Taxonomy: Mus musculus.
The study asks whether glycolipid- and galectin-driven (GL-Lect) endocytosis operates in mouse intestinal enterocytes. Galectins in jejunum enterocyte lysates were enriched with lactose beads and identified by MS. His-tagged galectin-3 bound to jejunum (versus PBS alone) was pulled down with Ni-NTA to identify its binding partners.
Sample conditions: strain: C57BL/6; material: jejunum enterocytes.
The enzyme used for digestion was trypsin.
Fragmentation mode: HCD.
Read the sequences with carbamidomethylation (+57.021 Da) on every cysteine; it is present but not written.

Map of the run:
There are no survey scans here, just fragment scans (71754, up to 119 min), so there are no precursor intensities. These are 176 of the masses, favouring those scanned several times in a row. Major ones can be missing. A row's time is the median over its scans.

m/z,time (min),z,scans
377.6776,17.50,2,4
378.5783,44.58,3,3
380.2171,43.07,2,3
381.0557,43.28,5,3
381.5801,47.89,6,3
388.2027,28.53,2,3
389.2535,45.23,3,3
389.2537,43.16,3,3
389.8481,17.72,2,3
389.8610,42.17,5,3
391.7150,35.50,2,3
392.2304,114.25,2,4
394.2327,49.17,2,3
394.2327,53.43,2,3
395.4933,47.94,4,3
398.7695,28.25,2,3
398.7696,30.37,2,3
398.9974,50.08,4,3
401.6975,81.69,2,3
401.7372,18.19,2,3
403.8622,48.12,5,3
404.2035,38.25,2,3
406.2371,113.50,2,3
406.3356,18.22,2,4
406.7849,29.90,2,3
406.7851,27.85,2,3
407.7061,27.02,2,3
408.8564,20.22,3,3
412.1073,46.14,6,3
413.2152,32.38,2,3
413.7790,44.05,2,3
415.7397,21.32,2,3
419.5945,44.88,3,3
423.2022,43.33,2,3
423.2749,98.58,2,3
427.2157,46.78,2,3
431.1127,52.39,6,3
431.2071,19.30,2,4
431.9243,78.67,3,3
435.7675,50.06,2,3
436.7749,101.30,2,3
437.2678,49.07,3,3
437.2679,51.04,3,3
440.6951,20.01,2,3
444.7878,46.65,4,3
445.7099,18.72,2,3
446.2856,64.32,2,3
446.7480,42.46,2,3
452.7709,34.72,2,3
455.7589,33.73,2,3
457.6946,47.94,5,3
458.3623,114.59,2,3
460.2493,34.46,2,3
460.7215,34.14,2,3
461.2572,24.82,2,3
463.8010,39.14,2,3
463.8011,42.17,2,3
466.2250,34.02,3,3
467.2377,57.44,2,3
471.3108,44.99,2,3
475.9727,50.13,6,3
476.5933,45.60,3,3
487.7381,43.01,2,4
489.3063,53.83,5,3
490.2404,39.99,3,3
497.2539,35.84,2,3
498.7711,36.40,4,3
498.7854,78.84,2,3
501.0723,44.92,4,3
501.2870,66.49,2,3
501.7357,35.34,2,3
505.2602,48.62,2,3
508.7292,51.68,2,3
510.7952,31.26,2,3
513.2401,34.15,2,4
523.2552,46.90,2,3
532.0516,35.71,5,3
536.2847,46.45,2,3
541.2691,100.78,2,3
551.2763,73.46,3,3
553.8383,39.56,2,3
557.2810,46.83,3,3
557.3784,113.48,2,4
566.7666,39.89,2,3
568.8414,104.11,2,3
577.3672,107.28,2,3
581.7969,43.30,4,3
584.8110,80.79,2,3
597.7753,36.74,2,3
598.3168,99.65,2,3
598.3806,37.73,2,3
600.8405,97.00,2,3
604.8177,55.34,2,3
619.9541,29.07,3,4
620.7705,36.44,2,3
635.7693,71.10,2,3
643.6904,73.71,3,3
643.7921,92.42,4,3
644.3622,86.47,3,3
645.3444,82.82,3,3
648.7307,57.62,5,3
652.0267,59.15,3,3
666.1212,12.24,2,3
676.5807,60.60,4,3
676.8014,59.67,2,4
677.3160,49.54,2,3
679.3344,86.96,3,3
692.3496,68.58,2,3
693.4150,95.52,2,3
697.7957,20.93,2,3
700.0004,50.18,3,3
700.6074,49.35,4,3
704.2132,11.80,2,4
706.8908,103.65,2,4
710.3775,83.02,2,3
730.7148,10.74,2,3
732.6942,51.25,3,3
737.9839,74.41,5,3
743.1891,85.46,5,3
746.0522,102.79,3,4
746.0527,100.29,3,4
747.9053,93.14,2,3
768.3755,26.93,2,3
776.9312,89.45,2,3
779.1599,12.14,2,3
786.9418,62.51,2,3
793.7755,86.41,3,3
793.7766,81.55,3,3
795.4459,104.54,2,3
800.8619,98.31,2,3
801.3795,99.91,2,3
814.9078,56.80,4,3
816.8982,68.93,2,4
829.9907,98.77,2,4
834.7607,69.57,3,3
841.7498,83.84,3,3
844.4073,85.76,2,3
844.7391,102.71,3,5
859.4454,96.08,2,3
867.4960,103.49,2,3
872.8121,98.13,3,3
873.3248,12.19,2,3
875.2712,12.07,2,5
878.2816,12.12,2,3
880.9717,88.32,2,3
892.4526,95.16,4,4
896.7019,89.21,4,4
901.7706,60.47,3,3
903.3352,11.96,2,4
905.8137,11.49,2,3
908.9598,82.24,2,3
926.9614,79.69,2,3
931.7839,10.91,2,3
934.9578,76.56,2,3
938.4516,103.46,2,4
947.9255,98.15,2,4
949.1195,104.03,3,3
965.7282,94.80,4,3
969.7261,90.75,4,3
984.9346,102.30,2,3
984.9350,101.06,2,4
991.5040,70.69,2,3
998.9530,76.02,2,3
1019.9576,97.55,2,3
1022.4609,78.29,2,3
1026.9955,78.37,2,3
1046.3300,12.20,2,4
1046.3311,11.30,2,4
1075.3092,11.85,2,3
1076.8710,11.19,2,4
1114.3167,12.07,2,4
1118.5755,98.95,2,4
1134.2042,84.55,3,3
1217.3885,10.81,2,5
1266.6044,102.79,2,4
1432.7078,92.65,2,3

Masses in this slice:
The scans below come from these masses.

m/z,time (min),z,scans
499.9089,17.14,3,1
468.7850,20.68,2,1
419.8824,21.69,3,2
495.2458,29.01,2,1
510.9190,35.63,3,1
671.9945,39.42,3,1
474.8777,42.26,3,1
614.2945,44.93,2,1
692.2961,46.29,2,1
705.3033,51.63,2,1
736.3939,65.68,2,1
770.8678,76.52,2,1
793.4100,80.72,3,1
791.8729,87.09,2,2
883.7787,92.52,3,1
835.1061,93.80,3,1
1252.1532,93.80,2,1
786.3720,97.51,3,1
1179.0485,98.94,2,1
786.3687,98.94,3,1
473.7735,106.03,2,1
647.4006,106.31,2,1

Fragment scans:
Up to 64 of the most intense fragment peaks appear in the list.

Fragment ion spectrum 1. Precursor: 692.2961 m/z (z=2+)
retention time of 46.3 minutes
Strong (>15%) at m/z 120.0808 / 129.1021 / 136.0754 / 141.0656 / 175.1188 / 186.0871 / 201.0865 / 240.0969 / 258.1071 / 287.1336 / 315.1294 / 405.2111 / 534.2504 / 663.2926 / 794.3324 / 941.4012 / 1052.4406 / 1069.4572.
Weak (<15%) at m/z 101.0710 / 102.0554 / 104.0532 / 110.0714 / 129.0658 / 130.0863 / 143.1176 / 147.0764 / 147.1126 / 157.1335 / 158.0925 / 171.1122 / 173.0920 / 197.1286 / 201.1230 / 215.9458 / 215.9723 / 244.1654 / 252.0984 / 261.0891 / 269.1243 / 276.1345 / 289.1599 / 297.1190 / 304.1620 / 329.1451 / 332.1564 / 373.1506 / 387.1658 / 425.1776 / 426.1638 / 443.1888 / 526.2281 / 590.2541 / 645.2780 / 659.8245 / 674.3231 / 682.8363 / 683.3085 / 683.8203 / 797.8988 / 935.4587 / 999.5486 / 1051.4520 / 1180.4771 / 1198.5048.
Best match: GGAEQFMEETER - 0.99
Fragment annotation: 941.4012 y7, 794.3324 y6, 663.2926 y5, 186.0871 b3, 1069.4572 y8, 534.2504 y4, 175.1188 y1, 315.1294 b4, 120.0808 immonium F, 201.0865 AE internal, 1052.4406 y8-NH3, 258.1071 EQ internal, 405.2111 y3, 287.1336 y2-NH3, 240.0969 EQ-H2O internal, 102.0554 immonium E, 297.1190 b4-H2O, 129.0658 GA internal, 526.2281 y8-H2O++, 276.1345 QF internal, 443.1888 b5, 304.1620 y2, 101.0710 immonium Q, 1198.5048 y9, 645.2780 y5-H2O, 329.1451 AEQ internal, 425.1776 b5-H2O, 426.1638 b5-NH3, 590.2541 b6, 173.0920 AE-CO internal, 158.0925 a3, 261.0891 ME internal, 1051.4520 y8-H2O, 104.0532 immonium M

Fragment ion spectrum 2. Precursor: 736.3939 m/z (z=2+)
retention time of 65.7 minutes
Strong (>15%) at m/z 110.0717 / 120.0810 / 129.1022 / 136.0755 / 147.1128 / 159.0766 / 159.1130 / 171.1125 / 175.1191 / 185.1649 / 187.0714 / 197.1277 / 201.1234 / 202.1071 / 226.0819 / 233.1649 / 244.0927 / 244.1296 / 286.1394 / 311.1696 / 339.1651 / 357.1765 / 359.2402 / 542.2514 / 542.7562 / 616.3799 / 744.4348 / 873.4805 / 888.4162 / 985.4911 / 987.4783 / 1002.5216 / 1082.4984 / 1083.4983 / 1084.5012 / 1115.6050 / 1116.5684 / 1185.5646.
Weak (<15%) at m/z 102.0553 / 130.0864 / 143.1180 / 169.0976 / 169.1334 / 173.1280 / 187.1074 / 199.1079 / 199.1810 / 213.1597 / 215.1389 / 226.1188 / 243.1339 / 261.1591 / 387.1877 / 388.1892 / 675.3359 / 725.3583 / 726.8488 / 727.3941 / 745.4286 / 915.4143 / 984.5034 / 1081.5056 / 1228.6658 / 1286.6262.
Best match: ENLLEEQGSIALR - 0.99
Fragment annotation: 1002.5216 y9, 244.0927 b2, 873.4805 y8, 357.1765 b3, 616.3799 y6, 744.4348 y7, 1115.6050 y10, 175.1191 y1, 339.1651 b3-H2O, 226.0819 b2-H2O, 359.2402 y3, 985.4911 y9-NH3, 984.5034 y9-H2O, 102.0553 a1

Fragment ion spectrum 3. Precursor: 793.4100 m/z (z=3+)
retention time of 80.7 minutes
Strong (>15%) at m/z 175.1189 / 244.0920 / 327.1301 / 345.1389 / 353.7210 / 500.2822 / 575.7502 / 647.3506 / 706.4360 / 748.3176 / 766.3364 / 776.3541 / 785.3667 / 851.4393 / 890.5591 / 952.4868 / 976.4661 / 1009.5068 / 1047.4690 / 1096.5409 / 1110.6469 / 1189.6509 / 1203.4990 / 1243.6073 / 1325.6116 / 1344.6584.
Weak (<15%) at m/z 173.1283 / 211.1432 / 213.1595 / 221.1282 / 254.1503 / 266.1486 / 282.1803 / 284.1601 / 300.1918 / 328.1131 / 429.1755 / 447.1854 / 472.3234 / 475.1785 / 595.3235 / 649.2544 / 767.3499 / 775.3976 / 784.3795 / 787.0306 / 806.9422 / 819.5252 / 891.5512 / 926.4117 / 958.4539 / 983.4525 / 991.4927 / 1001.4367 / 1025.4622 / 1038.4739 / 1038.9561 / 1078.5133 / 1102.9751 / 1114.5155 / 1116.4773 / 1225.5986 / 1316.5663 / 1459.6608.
Best match: unknown

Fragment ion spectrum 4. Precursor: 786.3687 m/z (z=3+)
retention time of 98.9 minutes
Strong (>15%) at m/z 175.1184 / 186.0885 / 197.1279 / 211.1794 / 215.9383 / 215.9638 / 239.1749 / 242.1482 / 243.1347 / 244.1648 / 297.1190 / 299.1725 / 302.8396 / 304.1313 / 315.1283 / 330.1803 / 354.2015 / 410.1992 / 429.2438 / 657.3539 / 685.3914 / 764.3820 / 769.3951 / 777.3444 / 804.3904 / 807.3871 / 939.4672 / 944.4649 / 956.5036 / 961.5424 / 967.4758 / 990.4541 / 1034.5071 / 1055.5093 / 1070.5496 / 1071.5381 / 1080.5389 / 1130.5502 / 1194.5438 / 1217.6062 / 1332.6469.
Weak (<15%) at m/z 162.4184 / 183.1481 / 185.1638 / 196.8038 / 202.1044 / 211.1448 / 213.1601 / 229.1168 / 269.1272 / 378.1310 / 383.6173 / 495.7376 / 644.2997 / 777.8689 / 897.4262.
Best match: EGQLYAMELQGFWM(+15.99)DIGQPK - 0.90
Fragment annotation: 244.1648 y2, 297.1190 b3-H2O, 429.2438 y4, 657.3539 y6, 410.1992 b4-H2O, 804.3904 y7, 315.1283 b3, 299.1725 GQL internal, 644.2997 b6-H2O, 495.7376 y8++

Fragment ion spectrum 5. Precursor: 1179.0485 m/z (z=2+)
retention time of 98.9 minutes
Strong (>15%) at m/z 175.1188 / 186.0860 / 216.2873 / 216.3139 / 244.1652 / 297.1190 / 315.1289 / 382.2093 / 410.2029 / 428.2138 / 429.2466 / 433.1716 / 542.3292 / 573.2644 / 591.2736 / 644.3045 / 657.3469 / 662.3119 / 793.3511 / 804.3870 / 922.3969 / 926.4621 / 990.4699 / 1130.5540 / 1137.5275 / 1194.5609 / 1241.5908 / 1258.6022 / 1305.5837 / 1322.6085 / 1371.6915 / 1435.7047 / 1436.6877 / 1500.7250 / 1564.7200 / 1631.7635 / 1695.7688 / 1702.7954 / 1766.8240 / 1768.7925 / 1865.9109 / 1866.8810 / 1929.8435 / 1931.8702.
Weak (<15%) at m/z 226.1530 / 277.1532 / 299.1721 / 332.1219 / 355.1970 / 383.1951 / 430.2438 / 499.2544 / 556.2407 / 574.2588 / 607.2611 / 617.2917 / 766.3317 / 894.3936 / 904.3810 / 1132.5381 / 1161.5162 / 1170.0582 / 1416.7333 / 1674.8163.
Same neutral mass as scan 4, at another charge and at about the same time. The peaks in common include scan 4's b3, y2, y4, y6 and y7.
Best match: EGQLYAMELQGFWM(+15.99)DIGQPK - 0.99
Fragment annotation: 1194.5609 y10, 315.1289 b3, 244.1652 y2, 297.1190 b3-H2O, 429.2466 y4, 1130.5540 y10-CH4SO, 1435.7047 y12, 1322.6085 y11, 990.4699 y8, 542.3292 y5, 573.2644 b5-H2O, 644.3045 b6-H2O, 1695.7688 y14, 1766.8240 y15, 428.2138 b4, 1564.7200 y13, 410.2029 b4-H2O, 662.3119 b6, 1305.5837 y11-NH3, 804.3870 y7, 433.1716 M(+15.99)DIG internal, 591.2736 b5, 657.3469 y6, 922.3969 b8, 1137.5275 y9, 793.3511 b7, 186.0860 GQ internal, 904.3810 b8-H2O, 574.2588 b5-NH3, 355.1970 y3-NH3, 1170.0582 precursor-H2O++, 226.1530 y2-H2O, 299.1721 GQL internal, 894.3936 a8, 277.1532 LY internal

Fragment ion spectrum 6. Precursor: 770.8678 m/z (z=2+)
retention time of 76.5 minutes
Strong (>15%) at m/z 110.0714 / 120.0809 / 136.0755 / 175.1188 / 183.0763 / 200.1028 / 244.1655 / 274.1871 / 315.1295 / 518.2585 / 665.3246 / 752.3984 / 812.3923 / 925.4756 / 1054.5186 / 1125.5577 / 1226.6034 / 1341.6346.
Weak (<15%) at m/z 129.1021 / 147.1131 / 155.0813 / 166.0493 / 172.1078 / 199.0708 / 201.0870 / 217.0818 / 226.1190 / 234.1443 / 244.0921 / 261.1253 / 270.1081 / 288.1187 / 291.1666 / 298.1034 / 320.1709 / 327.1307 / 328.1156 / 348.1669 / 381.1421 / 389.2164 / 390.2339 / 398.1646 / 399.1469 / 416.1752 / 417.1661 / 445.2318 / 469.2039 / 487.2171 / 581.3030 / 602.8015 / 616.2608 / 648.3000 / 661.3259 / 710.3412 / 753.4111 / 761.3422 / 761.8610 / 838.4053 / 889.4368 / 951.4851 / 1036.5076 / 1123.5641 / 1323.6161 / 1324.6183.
Best match: AQDTAELFFEDVR - 0.99
Fragment annotation: 274.1871 y2, 812.3923 y6, 1341.6346 y11, 1054.5186 y8, 925.4756 y7, 200.1028 b2, 1125.5577 y9, 183.0763 b2-NH3, 665.3246 y5, 175.1188 y1, 1226.6034 y10, 315.1295 b3, 120.0809 immonium F, 518.2585 y4, 298.1034 b3-NH3, 217.0818 DT internal, 389.2164 y3, 399.1469 b4-NH3, 244.0921 QD internal, 270.1081 DTA-H2O internal, 398.1646 b4-H2O, 416.1752 b4, 199.0708 DT-H2O internal, 1036.5076 y8-H2O, 487.2171 b5, 1324.6183 y11-H2O M+1, 761.8610 precursor-H2O++, 201.0870 AE internal, 288.1187 DTA internal, 1323.6161 y11-H2O, 172.1078 a2, 648.3000 y5-NH3, 469.2039 b5-H2O, 616.2608 b6

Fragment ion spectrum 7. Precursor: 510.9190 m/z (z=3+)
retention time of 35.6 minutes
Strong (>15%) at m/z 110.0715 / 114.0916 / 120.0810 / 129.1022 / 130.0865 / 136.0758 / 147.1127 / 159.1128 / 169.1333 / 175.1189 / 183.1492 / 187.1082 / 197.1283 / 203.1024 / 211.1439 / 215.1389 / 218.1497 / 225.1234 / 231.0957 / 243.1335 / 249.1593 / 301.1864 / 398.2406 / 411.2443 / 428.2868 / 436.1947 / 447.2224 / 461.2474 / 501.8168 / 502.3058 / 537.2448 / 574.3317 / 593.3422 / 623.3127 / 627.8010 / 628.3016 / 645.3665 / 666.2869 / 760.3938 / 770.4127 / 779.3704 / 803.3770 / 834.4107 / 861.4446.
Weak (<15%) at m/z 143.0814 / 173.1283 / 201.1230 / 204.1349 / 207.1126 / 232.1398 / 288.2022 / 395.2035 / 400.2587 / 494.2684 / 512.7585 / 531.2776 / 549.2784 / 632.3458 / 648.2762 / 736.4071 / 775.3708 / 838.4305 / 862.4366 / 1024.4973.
Best match: YITEADSKEVYGR - 0.99
Fragment annotation: 136.0758 immonium Y, 175.1189 y1, 249.1593 a2, 628.3016 y11++ M+1, 627.8010 y11++, 623.3127 y5, 512.7585 y9++, 395.2035 y3, 838.4305 y7, 1024.4973 y9, 232.1398 y2, 494.2684 y4

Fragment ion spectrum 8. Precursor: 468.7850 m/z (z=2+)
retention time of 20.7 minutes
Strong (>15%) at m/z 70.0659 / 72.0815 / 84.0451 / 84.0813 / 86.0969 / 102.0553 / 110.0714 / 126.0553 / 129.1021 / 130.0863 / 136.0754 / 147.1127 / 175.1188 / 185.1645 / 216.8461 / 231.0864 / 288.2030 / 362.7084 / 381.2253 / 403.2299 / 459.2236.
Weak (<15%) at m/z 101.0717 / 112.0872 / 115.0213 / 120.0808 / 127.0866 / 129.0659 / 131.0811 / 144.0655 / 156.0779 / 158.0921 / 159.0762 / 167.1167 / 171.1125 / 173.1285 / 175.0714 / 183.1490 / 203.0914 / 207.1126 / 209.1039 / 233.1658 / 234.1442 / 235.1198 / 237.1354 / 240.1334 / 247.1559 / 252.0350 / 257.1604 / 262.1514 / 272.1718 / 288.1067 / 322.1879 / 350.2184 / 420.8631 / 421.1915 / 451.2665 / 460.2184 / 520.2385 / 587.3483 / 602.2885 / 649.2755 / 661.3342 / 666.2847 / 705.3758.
Best match: LVHAIQQK - 0.90
Fragment annotation: 86.0969 immonium L/I, 129.1021 y1-H2O, 362.7084 y6++, 110.0714 immonium H, 84.0813 immonium K-NH3, 147.1127 y1, 130.0863 y1-NH3, 72.0815 immonium V, 185.1645 a2, 84.0451 immonium Q-NH3, 403.2299 y3, 587.3483 y5, 350.2184 b3, 101.0717 immonium Q, 257.1604 y2-H2O, 322.1879 HAI internal

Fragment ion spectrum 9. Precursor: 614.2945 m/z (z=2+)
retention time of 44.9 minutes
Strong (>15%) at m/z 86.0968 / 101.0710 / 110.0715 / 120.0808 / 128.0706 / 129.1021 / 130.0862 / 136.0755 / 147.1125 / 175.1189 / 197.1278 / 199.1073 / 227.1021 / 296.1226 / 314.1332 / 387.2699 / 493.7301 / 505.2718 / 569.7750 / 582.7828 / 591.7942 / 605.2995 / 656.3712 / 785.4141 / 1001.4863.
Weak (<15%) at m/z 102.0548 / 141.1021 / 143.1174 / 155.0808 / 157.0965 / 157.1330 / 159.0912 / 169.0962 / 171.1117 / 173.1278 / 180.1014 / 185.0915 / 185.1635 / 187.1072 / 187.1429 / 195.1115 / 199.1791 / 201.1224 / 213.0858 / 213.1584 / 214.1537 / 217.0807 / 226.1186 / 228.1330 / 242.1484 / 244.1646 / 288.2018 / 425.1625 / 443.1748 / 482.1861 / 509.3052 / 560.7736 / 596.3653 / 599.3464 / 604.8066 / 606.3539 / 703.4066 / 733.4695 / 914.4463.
Best match: (+26.02)-AESEEGPDVLR - 0.85
Fragment annotation: 199.1073 a2, 86.0968 immonium L/I, 227.1021 b2, 1001.4863 y9, 175.1189 y1, 656.3712 y6, 785.4141 y7, 387.2699 y3, 314.1332 b3, 296.1226 b3-H2O, 914.4463 y8, 288.2018 y2, 185.1635 VL-CO internal, 425.1625 b4-H2O, 599.3464 y5, 213.1584 VL internal, 213.0858 PD internal, 102.0548 immonium E, 185.0915 PD-CO internal, 155.0808 GP internal, 443.1748 b4, 217.0807 ES internal

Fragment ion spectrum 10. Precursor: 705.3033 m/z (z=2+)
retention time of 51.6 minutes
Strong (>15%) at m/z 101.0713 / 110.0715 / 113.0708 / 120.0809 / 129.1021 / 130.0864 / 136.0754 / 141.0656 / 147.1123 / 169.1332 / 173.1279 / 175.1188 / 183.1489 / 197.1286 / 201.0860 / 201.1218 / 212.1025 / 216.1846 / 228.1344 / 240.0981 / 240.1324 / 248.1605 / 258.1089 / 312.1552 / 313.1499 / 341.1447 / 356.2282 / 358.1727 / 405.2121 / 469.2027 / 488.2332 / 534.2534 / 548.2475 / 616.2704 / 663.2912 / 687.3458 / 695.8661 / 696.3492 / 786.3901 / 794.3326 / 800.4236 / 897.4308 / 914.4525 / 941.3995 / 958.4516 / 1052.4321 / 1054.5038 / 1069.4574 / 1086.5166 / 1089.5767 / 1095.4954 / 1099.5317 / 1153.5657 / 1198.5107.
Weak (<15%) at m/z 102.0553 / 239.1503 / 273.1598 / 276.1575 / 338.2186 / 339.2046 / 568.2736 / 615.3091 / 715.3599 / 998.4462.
Against scan 1, this peptide measures about 26.01 Da heavier. Recurring here: that scan's y1, y3, y4, y5, y6, y7, y8 and y9. Shifted by that mass: scan 1's b3 to 212.1025, b4 to 341.1447, b5 to 469.2027, b6 to 616.2704.
Best match: (+26.02)-GGAEQFMEETER - 0.90
Fragment annotation: 941.3995 y7, 212.1025 b3, 141.0656 b2, 794.3326 y6, 175.1188 y1, 341.1447 b4, 1069.4574 y8, 469.2027 b5, 663.2912 y5, 120.0809 immonium F, 534.2534 y4, 1052.4321 y8-NH3, 313.1499 a4, 405.2121 y3, 616.2704 b6, 101.0713 immonium Q, 113.0708 a2, 240.0981 GAE-H2O internal, 258.1089 GAE internal, 1198.5107 y9, 102.0553 immonium E

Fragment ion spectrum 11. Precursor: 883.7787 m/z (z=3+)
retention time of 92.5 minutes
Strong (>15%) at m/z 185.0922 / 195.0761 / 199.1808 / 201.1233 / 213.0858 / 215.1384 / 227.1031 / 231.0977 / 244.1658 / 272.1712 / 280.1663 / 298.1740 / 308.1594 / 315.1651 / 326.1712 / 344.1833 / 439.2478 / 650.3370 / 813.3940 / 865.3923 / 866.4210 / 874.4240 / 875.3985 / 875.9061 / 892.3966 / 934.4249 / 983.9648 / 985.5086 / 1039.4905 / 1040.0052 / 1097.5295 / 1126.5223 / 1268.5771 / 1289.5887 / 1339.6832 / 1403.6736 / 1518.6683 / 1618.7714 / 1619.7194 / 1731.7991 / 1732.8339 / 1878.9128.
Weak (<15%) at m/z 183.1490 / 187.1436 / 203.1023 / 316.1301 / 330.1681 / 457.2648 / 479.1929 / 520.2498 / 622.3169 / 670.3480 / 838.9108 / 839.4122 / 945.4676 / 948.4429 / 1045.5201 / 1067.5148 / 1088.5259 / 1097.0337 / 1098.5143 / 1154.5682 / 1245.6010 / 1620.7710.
Best match: (+42.01)-STLINSLFLTDLYSPEYPGPSHR - 0.85
Fragment annotation: 650.3370 y6, 1039.4905 y9, 1126.5223 y10, 326.1712 b3-H2O, 213.0858 b2-H2O, 1289.5887 y11, 1618.7714 y14, 866.4210 y15++, 1097.5295 y19++ M+1, 813.3940 y7, 315.1651 INS internal, 185.0922 SP internal, 344.1833 b3, 231.0977 b2, 215.1384 TL internal, 1878.9128 y16, 1731.7991 y15, 227.1031 PE internal, 201.1233 SL internal, 1040.0052 y18++, 439.2478 b4-H2O, 203.1023 a2, 1088.5259 y19-NH3++, 187.1436 TL-CO internal, 1097.0337 y19++, 330.1681 LTD internal, 520.2498 y9++, 457.2648 b4

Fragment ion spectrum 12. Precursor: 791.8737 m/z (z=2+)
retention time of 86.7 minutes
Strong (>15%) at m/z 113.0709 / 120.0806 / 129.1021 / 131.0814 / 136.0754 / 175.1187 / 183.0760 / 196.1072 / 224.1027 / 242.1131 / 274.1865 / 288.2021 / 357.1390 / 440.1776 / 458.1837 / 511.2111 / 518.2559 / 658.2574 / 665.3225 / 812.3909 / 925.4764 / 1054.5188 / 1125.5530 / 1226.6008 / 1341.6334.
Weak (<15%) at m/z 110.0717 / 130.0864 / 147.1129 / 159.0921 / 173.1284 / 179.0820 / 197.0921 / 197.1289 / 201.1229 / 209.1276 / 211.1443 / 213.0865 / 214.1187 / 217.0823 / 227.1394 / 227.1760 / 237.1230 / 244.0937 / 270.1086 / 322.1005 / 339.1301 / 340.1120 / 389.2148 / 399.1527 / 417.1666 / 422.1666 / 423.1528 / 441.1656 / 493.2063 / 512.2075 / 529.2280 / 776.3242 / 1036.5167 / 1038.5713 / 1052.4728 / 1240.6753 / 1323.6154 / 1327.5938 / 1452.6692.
Against scan 6, this peptide measures about 42.01 Da heavier. Recurring here: scan 6's y4, y5, y6, y7, y8, y9, y10 and y11. Shifted by that mass: scan 6's b2 to 242.1131, b3 to 357.1390, b4 to 458.1837, b5 to 529.2280.
Best match: (+42.01)-AQDTAELFFEDVR - 0.80
Fragment annotation: 274.1865 y2, 812.3909 y6, 1054.5188 y8, 1341.6334 y11, 925.4764 y7, 1125.5530 y9, 242.1131 b2, 665.3225 y5, 224.1027 b2-H2O, 175.1187 y1, 1226.6008 y10, 440.1776 b4-H2O, 357.1390 b3, 120.0806 immonium F, 511.2111 b5-H2O, 518.2559 y4, 458.1837 b4, 389.2148 y3, 340.1120 b3-NH3, 214.1187 a2, 1323.6154 y11-H2O, 244.0937 QD internal, 529.2280 b5, 217.0823 DT internal, 1452.6692 y12-NH3, 1036.5167 y8-H2O, 339.1301 b3-H2O

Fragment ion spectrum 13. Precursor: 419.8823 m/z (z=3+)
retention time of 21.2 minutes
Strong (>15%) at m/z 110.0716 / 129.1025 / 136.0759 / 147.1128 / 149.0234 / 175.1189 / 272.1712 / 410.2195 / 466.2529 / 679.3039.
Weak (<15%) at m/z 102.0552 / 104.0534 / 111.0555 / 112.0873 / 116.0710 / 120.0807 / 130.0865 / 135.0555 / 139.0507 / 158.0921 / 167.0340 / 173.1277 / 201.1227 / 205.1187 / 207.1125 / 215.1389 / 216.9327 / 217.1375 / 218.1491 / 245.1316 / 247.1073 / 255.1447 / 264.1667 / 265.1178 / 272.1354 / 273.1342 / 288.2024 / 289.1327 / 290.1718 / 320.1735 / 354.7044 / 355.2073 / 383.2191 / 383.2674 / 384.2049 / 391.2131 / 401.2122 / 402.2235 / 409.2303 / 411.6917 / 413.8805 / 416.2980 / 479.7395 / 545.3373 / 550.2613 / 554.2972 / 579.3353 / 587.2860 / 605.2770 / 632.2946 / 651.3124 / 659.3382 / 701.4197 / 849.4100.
Best match: YRTEELGHPR - 0.99
Fragment annotation: 175.1189 y1, 272.1712 y2, 110.0716 immonium H, 466.2529 y4, 136.0759 immonium Y, 679.3039 b5, 102.0552 immonium E, 849.4100 b7, 550.2613 b4, 158.0921 y1-NH3, 255.1447 y2-NH3, 205.1187 y3++, 112.0873 immonium R-NH3, 409.2303 y3, 579.3353 y5, 413.8805 precursor-H2O+++, 651.3124 a5, 290.1718 y5++, 320.1735 b2

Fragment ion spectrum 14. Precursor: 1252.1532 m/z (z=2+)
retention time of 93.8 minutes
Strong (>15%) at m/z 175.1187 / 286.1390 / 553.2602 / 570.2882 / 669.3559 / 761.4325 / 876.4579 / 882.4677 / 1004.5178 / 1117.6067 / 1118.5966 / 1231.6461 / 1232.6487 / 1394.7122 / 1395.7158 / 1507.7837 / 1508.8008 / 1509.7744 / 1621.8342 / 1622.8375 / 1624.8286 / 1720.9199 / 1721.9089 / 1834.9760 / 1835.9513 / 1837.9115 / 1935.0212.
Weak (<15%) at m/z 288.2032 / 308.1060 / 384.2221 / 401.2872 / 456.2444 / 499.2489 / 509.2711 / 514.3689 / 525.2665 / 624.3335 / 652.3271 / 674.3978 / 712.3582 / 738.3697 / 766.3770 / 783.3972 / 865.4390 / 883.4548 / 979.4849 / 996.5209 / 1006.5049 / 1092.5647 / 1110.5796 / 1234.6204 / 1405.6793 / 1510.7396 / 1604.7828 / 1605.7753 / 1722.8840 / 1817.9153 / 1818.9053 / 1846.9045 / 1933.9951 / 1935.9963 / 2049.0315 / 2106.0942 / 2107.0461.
Best match: VADLGNVNVNLYNLQDSCLLIR - 0.99
Fragment annotation: 1622.8375 y13 M+1, 1621.8342 y13, 1395.7158 y11 M+1, 1232.6487 y10 M+1, 761.4325 y6, 1394.7122 y11, 1231.6461 y10, 1004.5178 y8, 1721.9089 y14 M+1, 286.1390 b3, 175.1187 y1, 876.4579 y7, 553.2602 b6-NH3, 669.3559 b7, 570.2882 b6, 1507.7837 y12, 1117.6067 y9, 1720.9199 y14, 882.4677 b9, 652.3271 b7-NH3, 766.3770 b8-NH3, 401.2872 y3, 783.3972 b8, 288.2032 y2, 865.4390 b9-NH3, 1818.9053 y15-NH3 M+1, 384.2221 LGNV internal, 1092.5647 b11-NH3, 979.4849 b10-NH3, 456.2444 b5, 674.3978 y5, 1817.9153 y15-NH3, 1933.9951 y16, 514.3689 y4, 996.5209 b10

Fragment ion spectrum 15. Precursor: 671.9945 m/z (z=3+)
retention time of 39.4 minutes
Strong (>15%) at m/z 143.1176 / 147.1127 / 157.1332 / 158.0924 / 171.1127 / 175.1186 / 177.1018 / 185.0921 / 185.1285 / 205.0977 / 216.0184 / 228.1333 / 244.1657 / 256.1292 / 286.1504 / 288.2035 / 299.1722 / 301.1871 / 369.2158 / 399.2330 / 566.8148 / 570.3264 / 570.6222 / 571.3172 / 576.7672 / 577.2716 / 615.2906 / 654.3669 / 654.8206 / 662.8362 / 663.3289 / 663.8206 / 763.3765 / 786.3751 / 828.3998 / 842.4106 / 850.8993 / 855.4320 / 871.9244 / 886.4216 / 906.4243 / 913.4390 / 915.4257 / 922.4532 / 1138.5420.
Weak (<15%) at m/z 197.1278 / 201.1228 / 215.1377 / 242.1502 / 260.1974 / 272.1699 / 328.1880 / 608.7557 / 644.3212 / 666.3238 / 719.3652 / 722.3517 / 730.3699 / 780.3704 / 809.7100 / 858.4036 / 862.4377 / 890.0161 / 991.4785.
Best match: ALEEESRAHEVSMQELR - 0.99
Fragment annotation: 915.4257 y15++, 175.1186 y1, 157.1332 a2, 850.8993 y14++, 185.1285 b2, 763.3765 y6, 288.2035 y2, 906.4243 y15-H2O++, 886.4216 b8, 786.3751 y13++, 577.2716 b10++ M+1, 576.7672 b10++, 158.0924 y1-NH3, 399.2330 y3-H2O, 666.3238 precursor-NH3+++, 991.4785 y8, 862.4377 y7

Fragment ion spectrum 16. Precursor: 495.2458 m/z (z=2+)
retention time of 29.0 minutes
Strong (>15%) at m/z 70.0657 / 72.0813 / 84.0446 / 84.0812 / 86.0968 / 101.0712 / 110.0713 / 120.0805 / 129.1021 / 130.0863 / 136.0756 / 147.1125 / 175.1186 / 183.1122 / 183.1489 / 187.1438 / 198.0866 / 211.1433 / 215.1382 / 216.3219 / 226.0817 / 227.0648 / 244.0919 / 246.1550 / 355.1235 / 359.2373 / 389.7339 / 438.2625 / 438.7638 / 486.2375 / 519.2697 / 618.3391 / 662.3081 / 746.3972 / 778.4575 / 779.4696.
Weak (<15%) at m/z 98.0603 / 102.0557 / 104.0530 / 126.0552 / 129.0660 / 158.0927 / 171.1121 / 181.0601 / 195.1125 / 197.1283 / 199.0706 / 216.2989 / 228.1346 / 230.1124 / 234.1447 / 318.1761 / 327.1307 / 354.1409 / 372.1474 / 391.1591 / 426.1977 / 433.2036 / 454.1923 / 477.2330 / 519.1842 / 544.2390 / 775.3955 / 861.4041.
Best match: QDQVCIAR - 0.99
Fragment annotation: 86.0968 immonium L/I, 519.2697 y4, 486.2375 precursor-H2O++, 175.1186 y1, 355.1235 b3-NH3, 101.0712 a1, 72.0813 immonium V, 246.1550 y2, 244.0919 b2, 226.0817 b2-H2O, 84.0446 immonium Q-NH3, 618.3391 y5, 359.2373 y3, 227.0648 b2-NH3, 746.3972 y6, 228.1346 QV internal, 354.1409 b3-H2O, 454.1923 b4-NH3, 372.1474 b3, 158.0927 y1-NH3

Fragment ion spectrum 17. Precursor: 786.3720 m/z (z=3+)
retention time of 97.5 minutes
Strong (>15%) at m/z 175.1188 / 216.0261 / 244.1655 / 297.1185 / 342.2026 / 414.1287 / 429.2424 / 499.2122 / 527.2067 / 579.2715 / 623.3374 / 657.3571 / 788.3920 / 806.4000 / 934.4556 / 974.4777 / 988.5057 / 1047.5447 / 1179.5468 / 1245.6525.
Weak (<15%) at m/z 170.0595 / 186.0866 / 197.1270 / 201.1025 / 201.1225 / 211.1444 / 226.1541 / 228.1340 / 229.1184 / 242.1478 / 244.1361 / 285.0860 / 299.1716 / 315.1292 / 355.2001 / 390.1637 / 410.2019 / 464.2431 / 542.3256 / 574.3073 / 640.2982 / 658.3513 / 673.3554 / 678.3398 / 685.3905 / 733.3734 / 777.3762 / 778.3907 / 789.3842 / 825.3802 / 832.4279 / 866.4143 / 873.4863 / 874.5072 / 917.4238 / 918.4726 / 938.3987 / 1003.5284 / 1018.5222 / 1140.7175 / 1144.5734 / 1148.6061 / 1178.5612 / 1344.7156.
Same precursor as scan 4. A modification may sit on another residue here, which would move the fragments between the two sites. Shared peaks include that scan's b3, y2, y4 and y6.
Best match: EGQLYAM(+15.99)ELQGFWMDIGQPK - 0.90
Fragment annotation: 244.1655 y2, 788.3920 y7, 974.4777 y8, 657.3571 y6, 297.1185 b3-H2O, 1179.5468 b10, 429.2424 y4, 542.3256 y5, 315.1292 b3, 938.3987 b8, 1178.5612 y10, 410.2019 b4-H2O, 226.1541 y2-H2O, 355.2001 y3-NH3, 299.1716 GQL internal

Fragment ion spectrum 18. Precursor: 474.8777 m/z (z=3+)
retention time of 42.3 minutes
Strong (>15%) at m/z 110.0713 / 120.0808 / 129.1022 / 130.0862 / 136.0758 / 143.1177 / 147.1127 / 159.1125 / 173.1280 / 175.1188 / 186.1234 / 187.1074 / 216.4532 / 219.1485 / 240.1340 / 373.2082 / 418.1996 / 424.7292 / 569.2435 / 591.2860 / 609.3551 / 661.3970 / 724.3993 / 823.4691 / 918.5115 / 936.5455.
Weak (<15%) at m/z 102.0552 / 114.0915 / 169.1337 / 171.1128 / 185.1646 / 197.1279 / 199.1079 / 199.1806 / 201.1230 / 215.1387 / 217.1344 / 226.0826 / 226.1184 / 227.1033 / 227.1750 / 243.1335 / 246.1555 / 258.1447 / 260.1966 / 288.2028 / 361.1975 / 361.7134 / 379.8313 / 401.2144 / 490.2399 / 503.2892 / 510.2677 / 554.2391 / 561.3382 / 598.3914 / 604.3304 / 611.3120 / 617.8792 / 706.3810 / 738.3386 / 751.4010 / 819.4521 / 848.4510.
Best match: AVDPDSPAEASGLR with a calcium ion in place of two protons (+37.947 Da); the site is not settled - 0.40
Fragment annotation: 175.1188 y1, 143.1177 a2, 569.2435 y11++, 379.8313 y11+++, 503.2892 y5, 171.1128 b2, 258.1447 a3, 288.2028 y2

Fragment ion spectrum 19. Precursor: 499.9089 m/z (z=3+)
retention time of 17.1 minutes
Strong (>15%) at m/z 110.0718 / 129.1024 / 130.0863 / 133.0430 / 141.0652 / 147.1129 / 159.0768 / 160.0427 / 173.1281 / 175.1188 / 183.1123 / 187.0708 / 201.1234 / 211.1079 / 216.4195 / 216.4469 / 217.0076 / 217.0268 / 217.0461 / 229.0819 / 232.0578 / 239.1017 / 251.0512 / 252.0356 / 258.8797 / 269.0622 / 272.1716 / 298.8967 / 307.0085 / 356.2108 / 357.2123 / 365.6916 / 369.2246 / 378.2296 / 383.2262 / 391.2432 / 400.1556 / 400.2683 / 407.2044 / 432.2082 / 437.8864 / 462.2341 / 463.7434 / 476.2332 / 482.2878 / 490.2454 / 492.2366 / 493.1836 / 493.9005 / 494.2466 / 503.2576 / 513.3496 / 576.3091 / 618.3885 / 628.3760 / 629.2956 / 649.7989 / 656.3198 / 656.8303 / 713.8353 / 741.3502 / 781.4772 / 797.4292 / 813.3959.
Best match: ADCKEEHDIPRK - 0.99
Fragment annotation: 129.1024 y1-H2O, 110.0718 immonium H, 400.2683 y3, 437.8864 y10+++, 513.3496 y4, 628.3760 y5, 656.3198 y10++, 187.0708 b2, 147.1129 y1, 133.0430 immonium C(cam), 713.8353 y11++, 130.0863 y1-NH3, 576.3091 y9++, 159.0768 a2, 493.1836 b8++, 383.2262 y6++, 493.9005 precursor-H2O+++, 503.2576 y8-H2O++

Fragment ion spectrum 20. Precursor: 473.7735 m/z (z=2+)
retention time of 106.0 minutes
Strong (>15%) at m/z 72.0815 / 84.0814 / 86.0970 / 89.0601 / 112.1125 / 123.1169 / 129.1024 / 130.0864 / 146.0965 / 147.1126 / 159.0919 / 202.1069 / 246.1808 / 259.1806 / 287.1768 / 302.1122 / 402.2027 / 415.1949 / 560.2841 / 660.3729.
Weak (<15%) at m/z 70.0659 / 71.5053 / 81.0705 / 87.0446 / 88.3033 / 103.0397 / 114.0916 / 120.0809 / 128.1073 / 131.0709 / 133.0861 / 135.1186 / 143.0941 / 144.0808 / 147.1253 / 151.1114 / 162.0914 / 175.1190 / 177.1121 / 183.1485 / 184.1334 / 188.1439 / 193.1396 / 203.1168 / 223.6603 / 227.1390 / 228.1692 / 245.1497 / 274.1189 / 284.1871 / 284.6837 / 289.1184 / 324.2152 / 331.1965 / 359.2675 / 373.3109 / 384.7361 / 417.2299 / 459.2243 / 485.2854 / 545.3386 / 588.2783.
Best match: (+26.02)-LFDWIVK - 0.90
Fragment annotation: 259.1806 a2, 402.2027 b3, 147.1126 y1, 86.0970 immonium L/I, 130.0864 y1-NH3, 84.0814 immonium K-NH3, 129.1024 y1-H2O, 246.1808 y2, 112.1125 a1, 302.1122 DW internal, 287.1768 b2, 72.0815 immonium V, 159.0919 immonium W, 660.3729 y5, 560.2841 a4, 415.1949 DWI internal, 588.2783 b4, 120.0809 immonium F, 274.1189 DW-CO internal, 359.2675 y3, 545.3386 y4, 228.1692 y2-H2O

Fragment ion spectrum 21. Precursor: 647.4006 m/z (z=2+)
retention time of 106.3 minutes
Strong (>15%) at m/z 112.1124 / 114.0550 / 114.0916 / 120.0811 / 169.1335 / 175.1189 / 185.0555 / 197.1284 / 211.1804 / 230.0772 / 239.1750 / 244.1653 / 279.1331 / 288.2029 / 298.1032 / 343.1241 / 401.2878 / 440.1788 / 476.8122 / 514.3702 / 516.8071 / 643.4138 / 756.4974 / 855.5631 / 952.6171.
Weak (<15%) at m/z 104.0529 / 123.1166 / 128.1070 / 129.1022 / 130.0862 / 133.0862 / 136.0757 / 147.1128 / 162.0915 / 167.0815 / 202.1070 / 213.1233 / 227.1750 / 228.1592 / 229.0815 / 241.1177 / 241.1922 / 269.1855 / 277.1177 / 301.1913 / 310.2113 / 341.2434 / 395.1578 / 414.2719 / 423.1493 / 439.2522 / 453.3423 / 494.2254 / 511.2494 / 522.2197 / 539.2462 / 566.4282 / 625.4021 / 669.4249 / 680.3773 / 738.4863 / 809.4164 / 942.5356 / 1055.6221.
Best match: (+42.01)-ADNPVLKLLLR - 0.99
Fragment annotation: 175.1189 y1, 514.3702 y4, 343.1241 b3, 114.0550 b1, 288.2029 y2, 401.2878 y3, 440.1788 b4, 229.0815 b2, 522.2197 b5-NH3, 539.2462 b5, 423.1493 b4-NH3, 511.2494 a5

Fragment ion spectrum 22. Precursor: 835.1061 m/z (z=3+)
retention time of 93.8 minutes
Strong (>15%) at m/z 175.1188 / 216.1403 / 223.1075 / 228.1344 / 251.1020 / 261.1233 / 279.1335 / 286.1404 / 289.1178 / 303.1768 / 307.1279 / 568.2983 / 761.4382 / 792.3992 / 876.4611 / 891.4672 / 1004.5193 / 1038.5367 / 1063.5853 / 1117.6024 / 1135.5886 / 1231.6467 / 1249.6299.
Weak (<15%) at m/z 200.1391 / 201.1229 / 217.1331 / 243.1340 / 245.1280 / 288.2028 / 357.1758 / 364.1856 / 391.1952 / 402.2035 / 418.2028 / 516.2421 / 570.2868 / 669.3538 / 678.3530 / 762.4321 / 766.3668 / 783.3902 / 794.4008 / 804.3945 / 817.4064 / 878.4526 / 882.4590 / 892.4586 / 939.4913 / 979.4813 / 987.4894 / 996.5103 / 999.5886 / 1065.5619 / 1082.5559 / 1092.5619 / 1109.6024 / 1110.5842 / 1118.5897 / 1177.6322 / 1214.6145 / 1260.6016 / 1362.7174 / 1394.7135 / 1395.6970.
Same neutral mass as scan 14, at another charge and at about the same time. Shared peaks include that scan's y1, y2, y6, y7, y8, y9, y10 and y11.
Best match: VADLGNVNVNLYNLQDSCLLIR - 0.99
Fragment annotation: 876.4611 y7, 1004.5193 y8, 761.4382 y6, 1231.6467 y10, 286.1404 b3, 175.1188 y1, 1117.6024 y9, 766.3668 b8-NH3, 288.2028 y2, 1109.6024 b11, 1394.7135 y11, 996.5103 b10, 357.1758 LQD internal, 882.4590 b9, 987.4894 y8-NH3, 1214.6145 y10-NH3, 669.3538 b7, 570.2868 b6, 979.4813 b10-NH3, 783.3902 b8, 391.1952 NLY internal, 1092.5619 b11-NH3

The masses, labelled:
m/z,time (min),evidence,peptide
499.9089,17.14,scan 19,ADCKEEHDIPRK
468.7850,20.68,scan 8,LVHAIQQK
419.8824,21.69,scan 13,YRTEELGHPR
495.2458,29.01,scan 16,QDQVCIAR
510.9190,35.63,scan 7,YITEADSKEVYGR
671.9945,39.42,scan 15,ALEEESRAHEVSMQELR
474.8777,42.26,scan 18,AVDPDSPAEASGLR + a calcium ion in place of two protons (+37.947 Da) (site open) (only a guess)
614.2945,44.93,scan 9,(+26.02)-AESEEGPDVLR
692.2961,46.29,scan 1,GGAEQFMEETER
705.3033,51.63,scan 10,(+26.02)-GGAEQFMEETER
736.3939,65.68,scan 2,ENLLEEQGSIALR
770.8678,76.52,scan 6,AQDTAELFFEDVR
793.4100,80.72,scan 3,unknown
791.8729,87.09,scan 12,(+42.01)-AQDTAELFFEDVR (uncertain)
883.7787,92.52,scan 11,(+42.01)-STLINSLFLTDLYSPEYPGPSHR
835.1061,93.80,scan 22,VADLGNVNVNLYNLQDSCLLIR
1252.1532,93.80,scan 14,VADLGNVNVNLYNLQDSCLLIR
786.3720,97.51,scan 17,EGQLYAM(+15.99)ELQGFWMDIGQPK
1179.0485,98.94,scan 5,EGQLYAMELQGFWM(+15.99)DIGQPK
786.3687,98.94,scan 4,EGQLYAMELQGFWM(+15.99)DIGQPK
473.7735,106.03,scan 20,(+26.02)-LFDWIVK
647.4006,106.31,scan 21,(+42.01)-ADNPVLKLLLR